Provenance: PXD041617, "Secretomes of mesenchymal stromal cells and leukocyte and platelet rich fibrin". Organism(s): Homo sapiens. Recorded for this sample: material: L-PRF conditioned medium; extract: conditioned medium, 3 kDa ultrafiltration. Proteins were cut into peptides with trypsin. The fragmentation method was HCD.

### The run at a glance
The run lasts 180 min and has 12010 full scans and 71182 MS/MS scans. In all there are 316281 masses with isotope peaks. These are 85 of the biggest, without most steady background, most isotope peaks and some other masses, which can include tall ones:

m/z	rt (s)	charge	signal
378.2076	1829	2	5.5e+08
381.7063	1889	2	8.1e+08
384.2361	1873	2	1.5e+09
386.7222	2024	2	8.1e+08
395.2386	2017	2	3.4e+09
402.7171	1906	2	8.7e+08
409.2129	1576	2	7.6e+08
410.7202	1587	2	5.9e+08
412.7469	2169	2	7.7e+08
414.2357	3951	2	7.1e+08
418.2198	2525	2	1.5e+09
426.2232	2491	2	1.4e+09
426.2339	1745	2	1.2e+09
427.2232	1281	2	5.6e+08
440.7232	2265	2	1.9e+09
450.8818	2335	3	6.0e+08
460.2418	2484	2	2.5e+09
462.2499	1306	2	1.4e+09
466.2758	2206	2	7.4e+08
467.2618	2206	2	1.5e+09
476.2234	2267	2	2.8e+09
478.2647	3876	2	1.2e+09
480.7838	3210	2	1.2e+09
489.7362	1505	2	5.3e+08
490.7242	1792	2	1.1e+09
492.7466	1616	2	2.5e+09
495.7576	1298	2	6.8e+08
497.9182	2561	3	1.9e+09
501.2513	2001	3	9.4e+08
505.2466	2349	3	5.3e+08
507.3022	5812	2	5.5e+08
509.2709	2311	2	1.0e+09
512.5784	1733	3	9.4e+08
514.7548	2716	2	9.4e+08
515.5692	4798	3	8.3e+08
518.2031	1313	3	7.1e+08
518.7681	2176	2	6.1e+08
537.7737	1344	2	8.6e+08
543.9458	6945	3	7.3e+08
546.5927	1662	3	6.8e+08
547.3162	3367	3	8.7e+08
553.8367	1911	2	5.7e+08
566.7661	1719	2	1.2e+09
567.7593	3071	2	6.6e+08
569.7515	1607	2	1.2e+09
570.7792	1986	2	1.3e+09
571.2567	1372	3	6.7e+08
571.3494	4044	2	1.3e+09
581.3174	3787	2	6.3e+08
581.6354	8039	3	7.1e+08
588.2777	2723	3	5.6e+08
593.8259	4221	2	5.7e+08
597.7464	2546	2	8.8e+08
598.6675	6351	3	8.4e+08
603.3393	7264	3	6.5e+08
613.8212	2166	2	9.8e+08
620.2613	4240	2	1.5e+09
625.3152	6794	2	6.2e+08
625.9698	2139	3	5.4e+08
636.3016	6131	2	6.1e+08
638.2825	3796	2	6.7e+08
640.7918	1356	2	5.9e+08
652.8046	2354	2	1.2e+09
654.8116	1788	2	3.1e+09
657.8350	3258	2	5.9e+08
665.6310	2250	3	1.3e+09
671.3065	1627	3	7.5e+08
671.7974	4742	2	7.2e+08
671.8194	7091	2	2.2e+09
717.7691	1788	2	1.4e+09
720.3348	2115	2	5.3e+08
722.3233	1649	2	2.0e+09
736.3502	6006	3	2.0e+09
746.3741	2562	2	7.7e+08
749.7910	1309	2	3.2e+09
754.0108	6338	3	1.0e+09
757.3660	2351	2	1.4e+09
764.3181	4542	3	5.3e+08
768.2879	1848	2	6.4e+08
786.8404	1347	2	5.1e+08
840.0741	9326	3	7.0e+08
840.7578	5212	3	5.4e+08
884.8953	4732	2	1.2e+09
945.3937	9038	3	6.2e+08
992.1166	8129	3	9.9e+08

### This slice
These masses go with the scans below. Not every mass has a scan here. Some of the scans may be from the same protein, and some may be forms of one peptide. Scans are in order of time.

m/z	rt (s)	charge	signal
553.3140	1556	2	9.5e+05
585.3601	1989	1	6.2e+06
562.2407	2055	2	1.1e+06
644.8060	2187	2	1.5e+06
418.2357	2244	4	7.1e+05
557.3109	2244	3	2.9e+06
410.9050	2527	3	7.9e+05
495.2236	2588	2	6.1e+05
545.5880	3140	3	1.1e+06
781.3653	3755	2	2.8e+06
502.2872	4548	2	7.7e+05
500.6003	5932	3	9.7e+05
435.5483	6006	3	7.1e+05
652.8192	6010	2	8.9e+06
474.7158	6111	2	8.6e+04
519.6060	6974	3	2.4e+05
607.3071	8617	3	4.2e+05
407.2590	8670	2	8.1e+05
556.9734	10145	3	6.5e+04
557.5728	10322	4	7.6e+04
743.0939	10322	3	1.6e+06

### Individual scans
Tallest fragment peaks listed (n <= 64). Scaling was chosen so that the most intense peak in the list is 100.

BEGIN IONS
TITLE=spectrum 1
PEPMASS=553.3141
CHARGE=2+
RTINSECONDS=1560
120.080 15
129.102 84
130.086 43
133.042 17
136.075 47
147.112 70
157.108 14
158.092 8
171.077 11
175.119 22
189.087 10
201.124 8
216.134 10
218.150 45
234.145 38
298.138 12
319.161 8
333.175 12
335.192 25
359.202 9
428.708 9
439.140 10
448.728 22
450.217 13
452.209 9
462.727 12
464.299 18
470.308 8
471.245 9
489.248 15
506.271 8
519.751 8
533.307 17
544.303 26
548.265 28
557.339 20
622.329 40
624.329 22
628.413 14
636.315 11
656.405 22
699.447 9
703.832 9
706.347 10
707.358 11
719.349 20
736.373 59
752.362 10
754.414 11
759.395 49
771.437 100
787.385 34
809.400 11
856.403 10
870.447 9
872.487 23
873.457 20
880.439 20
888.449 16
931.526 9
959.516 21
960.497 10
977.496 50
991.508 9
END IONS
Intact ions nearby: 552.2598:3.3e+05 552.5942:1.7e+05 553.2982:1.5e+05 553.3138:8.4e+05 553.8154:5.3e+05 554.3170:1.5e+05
Leading candidate: RVTISVDTSK (secure)
Fragment matches: [(129.102, "y1-H2O"), (130.086, "y1-NH3"), (147.112, "y1"), (216.134, "y2-H2O"), (234.145, "y2"), (335.192, "y3"), (450.217, "y4"), (470.308, "b4"), (544.303, "p-H2O++"), (557.339, "b5"), (628.413, "a6"), (636.315, "y6"), (656.405, "b6"), (754.414, "b7-NH3"), (771.437, "b7"), (872.487, "b8"), (959.516, "b9")]

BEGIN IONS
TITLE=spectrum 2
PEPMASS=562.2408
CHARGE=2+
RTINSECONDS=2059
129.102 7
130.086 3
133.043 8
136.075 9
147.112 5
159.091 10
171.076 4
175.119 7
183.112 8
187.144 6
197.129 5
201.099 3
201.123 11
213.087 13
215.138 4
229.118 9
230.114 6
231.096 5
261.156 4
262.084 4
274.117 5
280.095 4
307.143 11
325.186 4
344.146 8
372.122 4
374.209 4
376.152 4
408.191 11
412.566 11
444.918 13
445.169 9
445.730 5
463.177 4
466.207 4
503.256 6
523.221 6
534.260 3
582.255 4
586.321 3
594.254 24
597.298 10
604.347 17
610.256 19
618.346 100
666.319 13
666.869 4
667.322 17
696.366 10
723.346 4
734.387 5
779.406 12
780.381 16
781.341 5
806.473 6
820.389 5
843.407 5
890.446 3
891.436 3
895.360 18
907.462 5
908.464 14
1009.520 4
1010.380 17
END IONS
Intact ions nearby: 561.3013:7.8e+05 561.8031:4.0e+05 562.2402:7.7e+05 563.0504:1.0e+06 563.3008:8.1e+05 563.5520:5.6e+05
Leading candidate: LDDWGETC[+57.0215]K (secure)
Fragment matches: [(129.102, "y1-H2O"), (130.086, "y1-NH3"), (133.043, "immonium C(cam)"), (147.112, "y1"), (159.091, "immonium W"), (201.123, "a2"), (229.118, "b2"), (307.143, "y2"), (344.146, "b3"), (408.191, "y3"), (594.254, "y5"), (895.360, "y7"), (1010.380, "y8")]

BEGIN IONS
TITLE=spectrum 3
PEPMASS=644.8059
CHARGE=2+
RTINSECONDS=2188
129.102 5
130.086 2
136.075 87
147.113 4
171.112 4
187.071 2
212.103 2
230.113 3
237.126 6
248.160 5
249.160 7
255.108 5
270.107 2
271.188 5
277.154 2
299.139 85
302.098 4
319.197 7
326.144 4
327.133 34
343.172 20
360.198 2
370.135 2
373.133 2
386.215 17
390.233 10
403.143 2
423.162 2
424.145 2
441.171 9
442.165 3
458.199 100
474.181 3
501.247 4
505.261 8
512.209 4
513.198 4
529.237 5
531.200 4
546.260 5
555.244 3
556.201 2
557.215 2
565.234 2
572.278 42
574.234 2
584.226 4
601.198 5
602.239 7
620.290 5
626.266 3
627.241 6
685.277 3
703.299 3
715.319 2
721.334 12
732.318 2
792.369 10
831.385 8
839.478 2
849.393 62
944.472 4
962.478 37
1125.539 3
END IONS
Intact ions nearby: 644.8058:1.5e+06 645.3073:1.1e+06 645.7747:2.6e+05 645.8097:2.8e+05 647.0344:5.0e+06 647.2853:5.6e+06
Leading candidate: YYIGATDDAATK (secure)
Fragment matches: [(129.102, "y1-H2O"), (130.086, "y1-NH3"), (136.075, "immonium Y"), (147.113, "y1"), (171.112, "IG internal"), (187.071, "DA internal"), (212.103, "GAT-H2O internal"), (230.113, "GAT internal"), (248.160, "y2"), (249.160, "YI-CO internal"), (277.154, "YI internal"), (299.139, "a2"), (302.098, "DDA internal"), (319.197, "y3"), (327.133, "b2"), (373.133, "DDAA internal"), (390.233, "y4"), (403.143, "ATDD internal"), (505.261, "y5"), (620.290, "y6"), (721.334, "y7"), (792.369, "y8"), (831.385, "y9-H2O"), (849.393, "y9"), (944.472, "y10-H2O"), (962.478, "y10"), (1125.539, "y11")]

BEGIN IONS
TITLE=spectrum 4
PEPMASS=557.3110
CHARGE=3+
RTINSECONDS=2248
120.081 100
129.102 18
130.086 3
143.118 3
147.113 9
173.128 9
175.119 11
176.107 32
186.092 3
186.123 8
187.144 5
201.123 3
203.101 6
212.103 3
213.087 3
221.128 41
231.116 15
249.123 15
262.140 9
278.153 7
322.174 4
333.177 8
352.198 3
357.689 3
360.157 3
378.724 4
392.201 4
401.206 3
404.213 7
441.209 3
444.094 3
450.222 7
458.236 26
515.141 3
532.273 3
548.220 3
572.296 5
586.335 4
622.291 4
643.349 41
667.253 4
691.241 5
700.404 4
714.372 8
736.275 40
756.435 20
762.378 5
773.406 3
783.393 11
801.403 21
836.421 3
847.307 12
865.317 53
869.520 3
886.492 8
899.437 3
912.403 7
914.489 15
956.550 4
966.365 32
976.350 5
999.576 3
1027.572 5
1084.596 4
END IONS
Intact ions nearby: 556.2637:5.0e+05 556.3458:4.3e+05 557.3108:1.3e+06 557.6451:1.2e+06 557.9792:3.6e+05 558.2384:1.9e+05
Leading candidate: RLC[+57.0215]AAAASILGKPADR (secure)
Fragment matches: [(175.119, "y1"), (322.174, "b6++"), (357.689, "b7++"), (378.724, "y7++"), (392.201, "b8-H2O++"), (401.206, "b8++"), (441.209, "y4-NH3"), (458.236, "y4"), (572.296, "b5"), (586.335, "y5"), (643.349, "y6"), (714.372, "b7"), (756.435, "y7"), (773.406, "a8"), (783.393, "b8-H2O"), (801.403, "b8"), (869.520, "y8"), (886.492, "a9"), (914.489, "b9"), (956.550, "y9"), (999.576, "a10"), (1027.572, "b10"), (1084.596, "b11")]

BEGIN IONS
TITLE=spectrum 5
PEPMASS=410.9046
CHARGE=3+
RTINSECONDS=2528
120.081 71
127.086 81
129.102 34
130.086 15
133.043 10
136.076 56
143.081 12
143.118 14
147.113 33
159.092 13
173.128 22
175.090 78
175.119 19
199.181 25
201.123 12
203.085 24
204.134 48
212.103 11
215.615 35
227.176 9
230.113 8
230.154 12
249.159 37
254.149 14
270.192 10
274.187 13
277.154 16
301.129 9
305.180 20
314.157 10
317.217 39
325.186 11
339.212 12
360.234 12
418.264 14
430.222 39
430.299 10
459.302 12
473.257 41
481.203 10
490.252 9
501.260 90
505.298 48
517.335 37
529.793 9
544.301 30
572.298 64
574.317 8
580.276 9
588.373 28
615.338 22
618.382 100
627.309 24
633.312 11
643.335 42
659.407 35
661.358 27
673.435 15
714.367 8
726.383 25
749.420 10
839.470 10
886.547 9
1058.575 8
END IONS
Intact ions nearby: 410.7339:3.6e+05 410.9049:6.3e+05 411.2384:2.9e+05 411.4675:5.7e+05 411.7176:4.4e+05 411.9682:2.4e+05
Relative to scan 4, this peptide measures about 439.22 Da lighter. The peaks in common include that scan's b5 and b7. Moved by the same mass: scan 4's y5 to 147.113 (y1 here), y6 to 204.134 (y2 here), y7 to 317.217 (y3 here), y8 to 430.299 (y4 here), y9 to 517.335 (y5 here).
Leading candidate: RLC[+57.0215]AAAASILGK (secure)
Fragment matches: [(127.086, "b2-NH3++"), (129.102, "y1-H2O"), (130.086, "y1-NH3"), (133.043, "immonium C(cam)"), (147.113, "y1"), (204.134, "y2"), (212.103, "AAS-H2O internal"), (215.615, "b3++"), (230.113, "AAS internal"), (270.192, "b2"), (317.217, "y3"), (430.222, "b3"), (430.299, "y4"), (501.260, "b4"), (517.335, "y5"), (544.301, "a5"), (572.298, "b5"), (588.373, "y6"), (615.338, "a6"), (643.335, "b6"), (659.407, "y7"), (714.367, "b7")]

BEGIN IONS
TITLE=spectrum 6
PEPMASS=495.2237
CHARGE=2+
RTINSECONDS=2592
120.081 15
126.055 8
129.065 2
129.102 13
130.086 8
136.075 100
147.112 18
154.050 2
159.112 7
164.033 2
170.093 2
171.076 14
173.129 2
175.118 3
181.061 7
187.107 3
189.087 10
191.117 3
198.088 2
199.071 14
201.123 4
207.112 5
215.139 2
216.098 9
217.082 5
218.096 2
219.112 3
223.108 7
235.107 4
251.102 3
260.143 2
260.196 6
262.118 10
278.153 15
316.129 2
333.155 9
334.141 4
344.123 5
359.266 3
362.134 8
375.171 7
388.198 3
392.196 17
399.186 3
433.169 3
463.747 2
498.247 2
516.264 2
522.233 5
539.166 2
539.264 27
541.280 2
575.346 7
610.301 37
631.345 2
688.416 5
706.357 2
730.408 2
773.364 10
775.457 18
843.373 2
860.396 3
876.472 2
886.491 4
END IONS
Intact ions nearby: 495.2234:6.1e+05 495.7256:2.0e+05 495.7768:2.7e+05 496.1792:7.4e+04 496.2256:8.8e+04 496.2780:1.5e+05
Leading candidate: ESYAFNMK (secure)
Fragment matches: [(120.081, "immonium F"), (129.102, "y1-H2O"), (130.086, "y1-NH3"), (136.075, "immonium Y"), (147.112, "y1"), (189.087, "a2"), (191.117, "AF-CO internal"), (199.071, "b2-H2O"), (207.112, "YA-CO internal"), (217.082, "b2"), (219.112, "AF internal"), (223.108, "SY-CO internal"), (235.107, "YA internal"), (251.102, "SY internal"), (260.143, "y2-H2O"), (262.118, "FN internal"), (278.153, "y2"), (333.155, "AFN internal"), (362.134, "b3-H2O"), (375.171, "y3-NH3"), (392.196, "y3"), (433.169, "b4-H2O"), (522.233, "y4-NH3"), (539.264, "y4"), (610.301, "y5"), (773.364, "y6"), (843.373, "y7-NH3"), (860.396, "y7")]

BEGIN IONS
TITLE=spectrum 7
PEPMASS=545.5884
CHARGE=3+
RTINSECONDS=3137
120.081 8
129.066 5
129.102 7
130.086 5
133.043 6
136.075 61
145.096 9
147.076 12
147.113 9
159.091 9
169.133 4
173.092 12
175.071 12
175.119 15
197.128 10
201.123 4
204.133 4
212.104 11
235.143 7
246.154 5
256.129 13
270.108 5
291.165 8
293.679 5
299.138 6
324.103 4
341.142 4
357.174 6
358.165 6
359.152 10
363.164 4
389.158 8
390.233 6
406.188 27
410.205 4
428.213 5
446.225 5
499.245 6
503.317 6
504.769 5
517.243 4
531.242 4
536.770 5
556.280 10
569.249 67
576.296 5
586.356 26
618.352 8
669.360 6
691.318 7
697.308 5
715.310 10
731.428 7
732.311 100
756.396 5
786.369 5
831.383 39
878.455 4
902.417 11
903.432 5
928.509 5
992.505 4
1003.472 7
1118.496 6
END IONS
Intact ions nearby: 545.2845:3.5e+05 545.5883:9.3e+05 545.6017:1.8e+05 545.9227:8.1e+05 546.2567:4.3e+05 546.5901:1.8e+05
Leading candidate: SSVTAADTAVYYC[+57.0215]AR (secure)
Fragment matches: [(133.043, "immonium C(cam)"), (136.075, "immonium Y"), (145.096, "TA-CO internal"), (147.076, "a2"), (173.092, "TA internal"), (175.071, "b2"), (175.119, "y1"), (201.123, "VT internal"), (246.154, "y2"), (256.129, "b3-H2O"), (324.103, "YC[+57.0215] internal"), (357.174, "b4-H2O"), (389.158, "y3-NH3"), (406.188, "y3"), (428.213, "b5-H2O"), (446.225, "b5"), (499.245, "b6-H2O"), (569.249, "y4"), (732.311, "y5"), (786.369, "b9-H2O"), (831.383, "y6"), (902.417, "y7"), (903.432, "b10"), (1003.472, "y8"), (1118.496, "y9")]

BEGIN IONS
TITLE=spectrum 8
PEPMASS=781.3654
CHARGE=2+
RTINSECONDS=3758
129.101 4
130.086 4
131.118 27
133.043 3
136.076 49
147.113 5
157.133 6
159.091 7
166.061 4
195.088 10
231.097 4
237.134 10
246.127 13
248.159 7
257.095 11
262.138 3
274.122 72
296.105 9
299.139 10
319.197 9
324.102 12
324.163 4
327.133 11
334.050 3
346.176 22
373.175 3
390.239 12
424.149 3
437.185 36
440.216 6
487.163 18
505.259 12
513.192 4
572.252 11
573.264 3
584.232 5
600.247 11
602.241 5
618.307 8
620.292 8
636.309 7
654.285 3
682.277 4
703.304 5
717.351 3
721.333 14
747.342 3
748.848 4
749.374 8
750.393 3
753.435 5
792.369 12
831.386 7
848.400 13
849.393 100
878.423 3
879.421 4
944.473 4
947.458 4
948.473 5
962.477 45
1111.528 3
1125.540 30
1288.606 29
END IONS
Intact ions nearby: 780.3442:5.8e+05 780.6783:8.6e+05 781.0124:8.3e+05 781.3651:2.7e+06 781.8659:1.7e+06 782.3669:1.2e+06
Against scan 3, the neutral mass is about 273.12 Da heavier. Shared peaks include scan 3's y3, y5, y6, y7, y8, y9, y10 and y11. Moved by the same mass: scan 3's b2 to 600.247 (b4 here).
Leading candidate: LC[+57.0215]YYIGATDDAATK (secure)
Fragment matches: [(129.101, "y1-H2O"), (130.086, "y1-NH3"), (133.043, "immonium C(cam)"), (136.076, "immonium Y"), (147.113, "y1"), (246.127, "a2"), (248.159, "y2"), (274.122, "b2"), (296.105, "C[+57.0215]Y-CO internal"), (299.139, "YY-CO internal"), (319.197, "y3"), (324.102, "C[+57.0215]Y internal"), (327.133, "YY internal"), (437.185, "b3"), (440.216, "YYI internal"), (487.163, "C[+57.0215]YY internal"), (505.259, "y5"), (572.252, "a4"), (600.247, "b4"), (620.292, "y6"), (721.333, "y7"), (792.369, "y8"), (831.386, "y9-H2O"), (849.393, "y9"), (944.473, "y10-H2O"), (962.477, "y10"), (1125.540, "y11"), (1288.606, "y12")]

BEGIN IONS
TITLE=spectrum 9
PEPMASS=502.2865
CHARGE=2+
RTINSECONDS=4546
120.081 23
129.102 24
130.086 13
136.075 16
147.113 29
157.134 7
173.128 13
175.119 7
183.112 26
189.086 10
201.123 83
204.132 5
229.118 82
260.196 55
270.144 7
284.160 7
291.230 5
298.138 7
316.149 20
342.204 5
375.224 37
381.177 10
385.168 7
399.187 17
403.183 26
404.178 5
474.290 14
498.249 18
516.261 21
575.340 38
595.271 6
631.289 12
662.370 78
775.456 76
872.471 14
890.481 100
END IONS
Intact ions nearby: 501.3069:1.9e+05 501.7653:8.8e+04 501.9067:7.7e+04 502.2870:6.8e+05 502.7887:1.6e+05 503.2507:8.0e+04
Leading candidate: IDLSTVDLK (secure)
Fragment matches: [(129.102, "y1-H2O"), (130.086, "y1-NH3"), (147.113, "y1"), (189.086, "ST internal"), (201.123, "a2"), (229.118, "b2"), (260.196, "y2"), (298.138, "DLS-H2O internal"), (316.149, "DLS internal"), (342.204, "b3"), (375.224, "y3"), (403.183, "STVD internal"), (474.290, "y4"), (575.340, "y5"), (662.370, "y6"), (775.456, "y7"), (872.471, "y8-H2O"), (890.481, "y8")]

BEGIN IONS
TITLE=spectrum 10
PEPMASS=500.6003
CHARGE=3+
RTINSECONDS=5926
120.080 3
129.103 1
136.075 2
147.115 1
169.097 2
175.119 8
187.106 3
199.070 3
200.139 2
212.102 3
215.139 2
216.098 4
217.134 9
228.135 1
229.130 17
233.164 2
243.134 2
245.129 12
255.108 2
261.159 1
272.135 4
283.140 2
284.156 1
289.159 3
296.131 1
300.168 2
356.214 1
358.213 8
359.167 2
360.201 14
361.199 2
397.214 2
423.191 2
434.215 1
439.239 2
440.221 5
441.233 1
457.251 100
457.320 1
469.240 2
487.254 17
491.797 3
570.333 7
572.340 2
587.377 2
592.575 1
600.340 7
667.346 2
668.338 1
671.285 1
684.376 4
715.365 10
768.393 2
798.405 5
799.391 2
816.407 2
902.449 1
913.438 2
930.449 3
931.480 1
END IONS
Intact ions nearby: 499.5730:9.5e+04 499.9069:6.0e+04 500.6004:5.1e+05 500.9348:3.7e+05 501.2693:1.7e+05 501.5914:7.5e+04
Leading candidate: PFLELDTNLPANR (secure)
Fragment matches: [(120.080, "immonium F"), (169.097, "PA internal"), (175.119, "y1"), (200.139, "NL-CO internal"), (215.139, "LE-CO internal"), (216.098, "TN internal"), (217.134, "a2"), (228.135, "NL internal"), (229.130, "y4++"), (233.164, "FL-CO internal"), (243.134, "LE internal"), (245.129, "b2"), (261.159, "FL internal"), (272.135, "y2-NH3"), (283.140, "PAN internal"), (289.159, "y2"), (358.213, "b3"), (360.201, "y3"), (439.239, "y4-H2O"), (440.221, "y4-NH3"), (457.251, "y4"), (469.240, "b4-H2O"), (487.254, "b4"), (570.333, "y5"), (572.340, "a5"), (600.340, "b5"), (667.346, "y6-NH3"), (684.376, "y6"), (715.365, "b6"), (768.393, "y7-NH3"), (798.405, "b7-H2O"), (816.407, "b7"), (913.438, "b8-NH3"), (930.449, "b8")]

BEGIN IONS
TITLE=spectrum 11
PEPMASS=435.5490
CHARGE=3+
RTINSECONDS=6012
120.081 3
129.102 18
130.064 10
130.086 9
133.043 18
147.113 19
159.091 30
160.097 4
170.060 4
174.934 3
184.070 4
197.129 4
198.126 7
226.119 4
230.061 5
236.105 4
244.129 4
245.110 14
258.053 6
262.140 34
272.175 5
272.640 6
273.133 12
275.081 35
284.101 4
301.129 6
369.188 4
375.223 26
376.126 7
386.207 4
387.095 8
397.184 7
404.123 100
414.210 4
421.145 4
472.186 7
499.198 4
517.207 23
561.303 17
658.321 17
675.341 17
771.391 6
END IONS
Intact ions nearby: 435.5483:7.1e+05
Leading candidate: C[+57.0215]NEIINWLDK (secure)
Fragment matches: [(129.102, "y1-H2O"), (130.086, "y1-NH3"), (133.043, "a1"), (147.113, "y1"), (159.091, "immonium W"), (244.129, "y2-H2O"), (245.110, "y2-NH3"), (258.053, "b2-NH3"), (262.140, "y2"), (272.640, "y4-NH3++"), (273.133, "NW-CO internal"), (275.081, "b2"), (301.129, "NW internal"), (375.223, "y3"), (376.126, "a3"), (386.207, "y6-NH3++"), (387.095, "b3-NH3"), (404.123, "b3"), (414.210, "INW internal"), (499.198, "b4-H2O"), (517.207, "b4"), (561.303, "y4"), (658.321, "y5-NH3"), (675.341, "y5")]

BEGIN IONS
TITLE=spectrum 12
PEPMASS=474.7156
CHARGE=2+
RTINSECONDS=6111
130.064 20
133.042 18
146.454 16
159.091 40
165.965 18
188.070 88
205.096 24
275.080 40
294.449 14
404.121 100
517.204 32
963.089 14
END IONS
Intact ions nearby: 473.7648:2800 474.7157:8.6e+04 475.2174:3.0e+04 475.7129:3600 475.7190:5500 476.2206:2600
Compared with scan 11, this peptide measures about 356.21 Da lighter. Recurring here: scan 11's b2, b3 and b4. Shifted by that mass: scan 11's y4 to 205.096 (y1 here).
Leading candidate: C[+57.0215]NEIINW (secure)
Fragment matches: [(133.042, "a1"), (159.091, "immonium W"), (205.096, "y1"), (275.080, "b2"), (404.121, "b3"), (517.204, "b4")]

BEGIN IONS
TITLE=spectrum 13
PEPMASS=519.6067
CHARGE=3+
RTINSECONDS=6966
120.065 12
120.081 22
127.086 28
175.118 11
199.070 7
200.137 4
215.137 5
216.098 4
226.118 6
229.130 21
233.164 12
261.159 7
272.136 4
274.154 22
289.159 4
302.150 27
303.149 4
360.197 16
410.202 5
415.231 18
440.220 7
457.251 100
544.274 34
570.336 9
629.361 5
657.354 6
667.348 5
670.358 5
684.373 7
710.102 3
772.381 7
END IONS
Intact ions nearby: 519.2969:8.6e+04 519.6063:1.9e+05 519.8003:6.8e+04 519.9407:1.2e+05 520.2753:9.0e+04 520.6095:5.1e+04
Relative to scan 10, the neutral mass is about 57.02 Da heavier. The peaks in common include that scan's y1, y2, y3, y4, y4++, y5 and y6. Moved by the same mass: scan 10's b2 to 302.150, b3 to 415.231, b4 to 544.274, b5 to 657.354, b6 to 772.381.
Leading candidate: [+57.0215]-PFLELDTNLPANR (favoured)
Fragment matches: [(120.081, "immonium F"), (127.086, "a1"), (175.118, "y1"), (216.098, "TN internal"), (229.130, "y4++"), (233.164, "FL-CO internal"), (261.159, "FL internal"), (272.136, "y2-NH3"), (274.154, "a2"), (289.159, "y2"), (302.150, "b2"), (360.197, "y3"), (415.231, "b3"), (440.220, "y4-NH3"), (457.251, "y4"), (544.274, "b4"), (570.336, "y5"), (629.361, "a5"), (657.354, "b5"), (667.348, "y6-NH3"), (684.373, "y6"), (772.381, "b6")]

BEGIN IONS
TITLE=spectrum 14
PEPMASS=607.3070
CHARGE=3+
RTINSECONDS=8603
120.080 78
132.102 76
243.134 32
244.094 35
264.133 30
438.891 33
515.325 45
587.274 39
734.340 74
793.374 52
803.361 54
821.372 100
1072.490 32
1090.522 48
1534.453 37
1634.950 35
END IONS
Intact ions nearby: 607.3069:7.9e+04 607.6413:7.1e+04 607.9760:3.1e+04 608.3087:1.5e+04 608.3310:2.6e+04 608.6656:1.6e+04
Leading candidate: DRDVTFSPATIENELI (probable)
Fragment matches: [(120.080, "immonium F"), (132.102, "y1"), (243.134, "IE internal"), (587.274, "b5"), (734.340, "b6"), (793.374, "a7"), (803.361, "b7-H2O"), (821.372, "b7"), (1072.490, "b10-H2O")]

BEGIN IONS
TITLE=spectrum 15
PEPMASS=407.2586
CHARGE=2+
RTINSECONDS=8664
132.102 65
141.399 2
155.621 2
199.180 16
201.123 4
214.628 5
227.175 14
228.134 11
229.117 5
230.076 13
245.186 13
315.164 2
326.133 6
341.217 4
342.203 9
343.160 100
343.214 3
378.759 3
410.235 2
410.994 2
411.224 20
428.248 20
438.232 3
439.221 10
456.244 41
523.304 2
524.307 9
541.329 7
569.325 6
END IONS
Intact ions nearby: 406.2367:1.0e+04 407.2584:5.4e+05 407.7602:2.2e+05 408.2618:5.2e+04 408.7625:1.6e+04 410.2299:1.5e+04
Leading candidate: VQDLLLL (secure)
Fragment matches: [(132.102, "y1"), (201.123, "DL-CO internal"), (227.175, "y2-H2O"), (228.134, "b2"), (229.117, "DL internal"), (245.186, "y2"), (315.164, "a3"), (326.133, "b3-NH3"), (342.203, "DLL internal"), (343.160, "b3"), (428.248, "a4"), (438.232, "b4-H2O"), (439.221, "b4-NH3"), (456.244, "b4"), (569.325, "b5")]

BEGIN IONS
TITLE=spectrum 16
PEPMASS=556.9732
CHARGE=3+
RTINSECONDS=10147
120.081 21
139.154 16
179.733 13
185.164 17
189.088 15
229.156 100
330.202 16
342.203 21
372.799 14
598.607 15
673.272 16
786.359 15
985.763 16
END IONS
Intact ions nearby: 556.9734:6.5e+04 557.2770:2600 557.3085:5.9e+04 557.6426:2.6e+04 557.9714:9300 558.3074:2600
Leading candidate: SENVQDLLLLDVTPL (probable)
Fragment matches: [(189.088, "a2"), (229.156, "y2"), (330.202, "y3"), (342.203, "DLL internal"), (673.272, "b6"), (786.359, "b7")]

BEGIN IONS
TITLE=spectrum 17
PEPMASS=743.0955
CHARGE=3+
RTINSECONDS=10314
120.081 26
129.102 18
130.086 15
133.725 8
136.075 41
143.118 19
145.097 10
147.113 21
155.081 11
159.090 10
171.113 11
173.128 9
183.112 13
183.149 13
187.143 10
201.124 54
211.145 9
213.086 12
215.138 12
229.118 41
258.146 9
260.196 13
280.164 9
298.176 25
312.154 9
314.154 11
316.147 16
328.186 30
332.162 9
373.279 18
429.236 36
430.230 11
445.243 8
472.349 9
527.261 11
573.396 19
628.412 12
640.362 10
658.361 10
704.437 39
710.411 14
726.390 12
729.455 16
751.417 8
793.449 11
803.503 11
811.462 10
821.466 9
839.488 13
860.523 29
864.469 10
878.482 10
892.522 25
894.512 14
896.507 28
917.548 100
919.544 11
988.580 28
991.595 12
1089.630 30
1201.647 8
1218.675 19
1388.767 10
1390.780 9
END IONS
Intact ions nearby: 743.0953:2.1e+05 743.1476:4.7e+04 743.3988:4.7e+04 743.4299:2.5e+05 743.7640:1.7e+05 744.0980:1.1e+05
Leading candidate: LDVTPLSLGIETAGGVMTVLIK (secure)
Fragment matches: [(129.102, "y1-H2O"), (130.086, "y1-NH3"), (143.118, "LG-CO internal"), (147.113, "y1"), (171.113, "LG internal"), (183.149, "PL-CO internal"), (187.143, "y3++"), (201.124, "a2"), (211.145, "PL internal"), (229.118, "b2"), (258.146, "SLG internal"), (260.196, "y2"), (280.164, "VTP-H2O internal"), (298.176, "VTP internal"), (314.154, "VMT-H2O internal"), (316.147, "DVT internal"), (328.186, "b3"), (332.162, "VMT internal"), (373.279, "y3"), (429.236, "b4"), (472.349, "y4"), (573.396, "y5"), (704.437, "y6"), (803.503, "y7"), (821.466, "b8-H2O"), (839.488, "b8"), (860.523, "y8"), (896.507, "b9"), (917.548, "y9"), (988.580, "y10"), (1089.630, "y11"), (1201.647, "y12-NH3"), (1218.675, "y12"), (1388.767, "y14")]

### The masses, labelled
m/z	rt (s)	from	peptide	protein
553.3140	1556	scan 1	RVTISVDTSK	IGHV4-34 (or a close relative)
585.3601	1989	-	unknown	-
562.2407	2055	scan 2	LDDWGETC[+57.0215]K	MANF
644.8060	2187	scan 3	YYIGATDDAATK	MANF
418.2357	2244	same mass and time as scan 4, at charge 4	RLC[+57.0215]AAAASILGKPADR	DDT (or a close relative)
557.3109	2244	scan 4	RLC[+57.0215]AAAASILGKPADR	DDT (or a close relative)
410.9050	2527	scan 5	RLC[+57.0215]AAAASILGK	DDT (or a close relative)
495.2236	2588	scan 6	ESYAFNMK	HSPA8 (or a close relative)
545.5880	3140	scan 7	SSVTAADTAVYYC[+57.0215]AR	IGHV4-34 (or a close relative)
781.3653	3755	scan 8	LC[+57.0215]YYIGATDDAATK	MANF
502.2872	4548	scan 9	IDLSTVDLK	MANF
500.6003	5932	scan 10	PFLELDTNLPANR	DDT (or a close relative)
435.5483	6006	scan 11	C[+57.0215]NEIINWLDK	HSPA8
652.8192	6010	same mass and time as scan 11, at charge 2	C[+57.0215]NEIINWLDK	HSPA8
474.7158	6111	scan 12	C[+57.0215]NEIINW	HSPA8
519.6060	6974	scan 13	[+57.0215]-PFLELDTNLPANR (uncertain)	DDT (or a close relative), if the peptide is right
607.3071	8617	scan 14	DRDVTFSPATIENELI	MANF
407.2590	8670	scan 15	VQDLLLL	HSPA8 (or a close relative)
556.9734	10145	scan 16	SENVQDLLLLDVTPL	HSPA8 (or a close relative)
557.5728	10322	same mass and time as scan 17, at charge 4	LDVTPLSLGIETAGGVMTVLIK	HSPA8
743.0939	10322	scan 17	LDVTPLSLGIETAGGVMTVLIK	HSPA8

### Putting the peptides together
- Scans 1 and 7: 2 peptides of Immunoglobulin heavy variable 4-34 (IGHV4-34, P06331). These scans cover residues 92-101 and 109-123 of its 123 residues. Each could also come from a close relative.
- Scans 2, 3, 8, 9 and 14: 5 peptides of Mesencephalic astrocyte-derived neurotrophic factor (MANF, P55145). These scans cover residues 46-61, 74-87, 125-133 and 144-152 of its 182 residues.
- Scans 4, 5 and 10: 3 peptides of D-dopachrome decarboxylase (DDT, P30046). These scans cover residues 2-14 and 22-37 of its 118 residues. Each could also come from a close relative. Scan 13 may belong here too.
- Scans 6, 11, 12, 15, 16 and 17: 6 peptides of Heat shock cognate 71 kDa protein (HSPA8, P11142). These scans cover residues 385-415, 543-550 and 574-583 of its 646 residues. 3 of the peptides could also come from a close relative.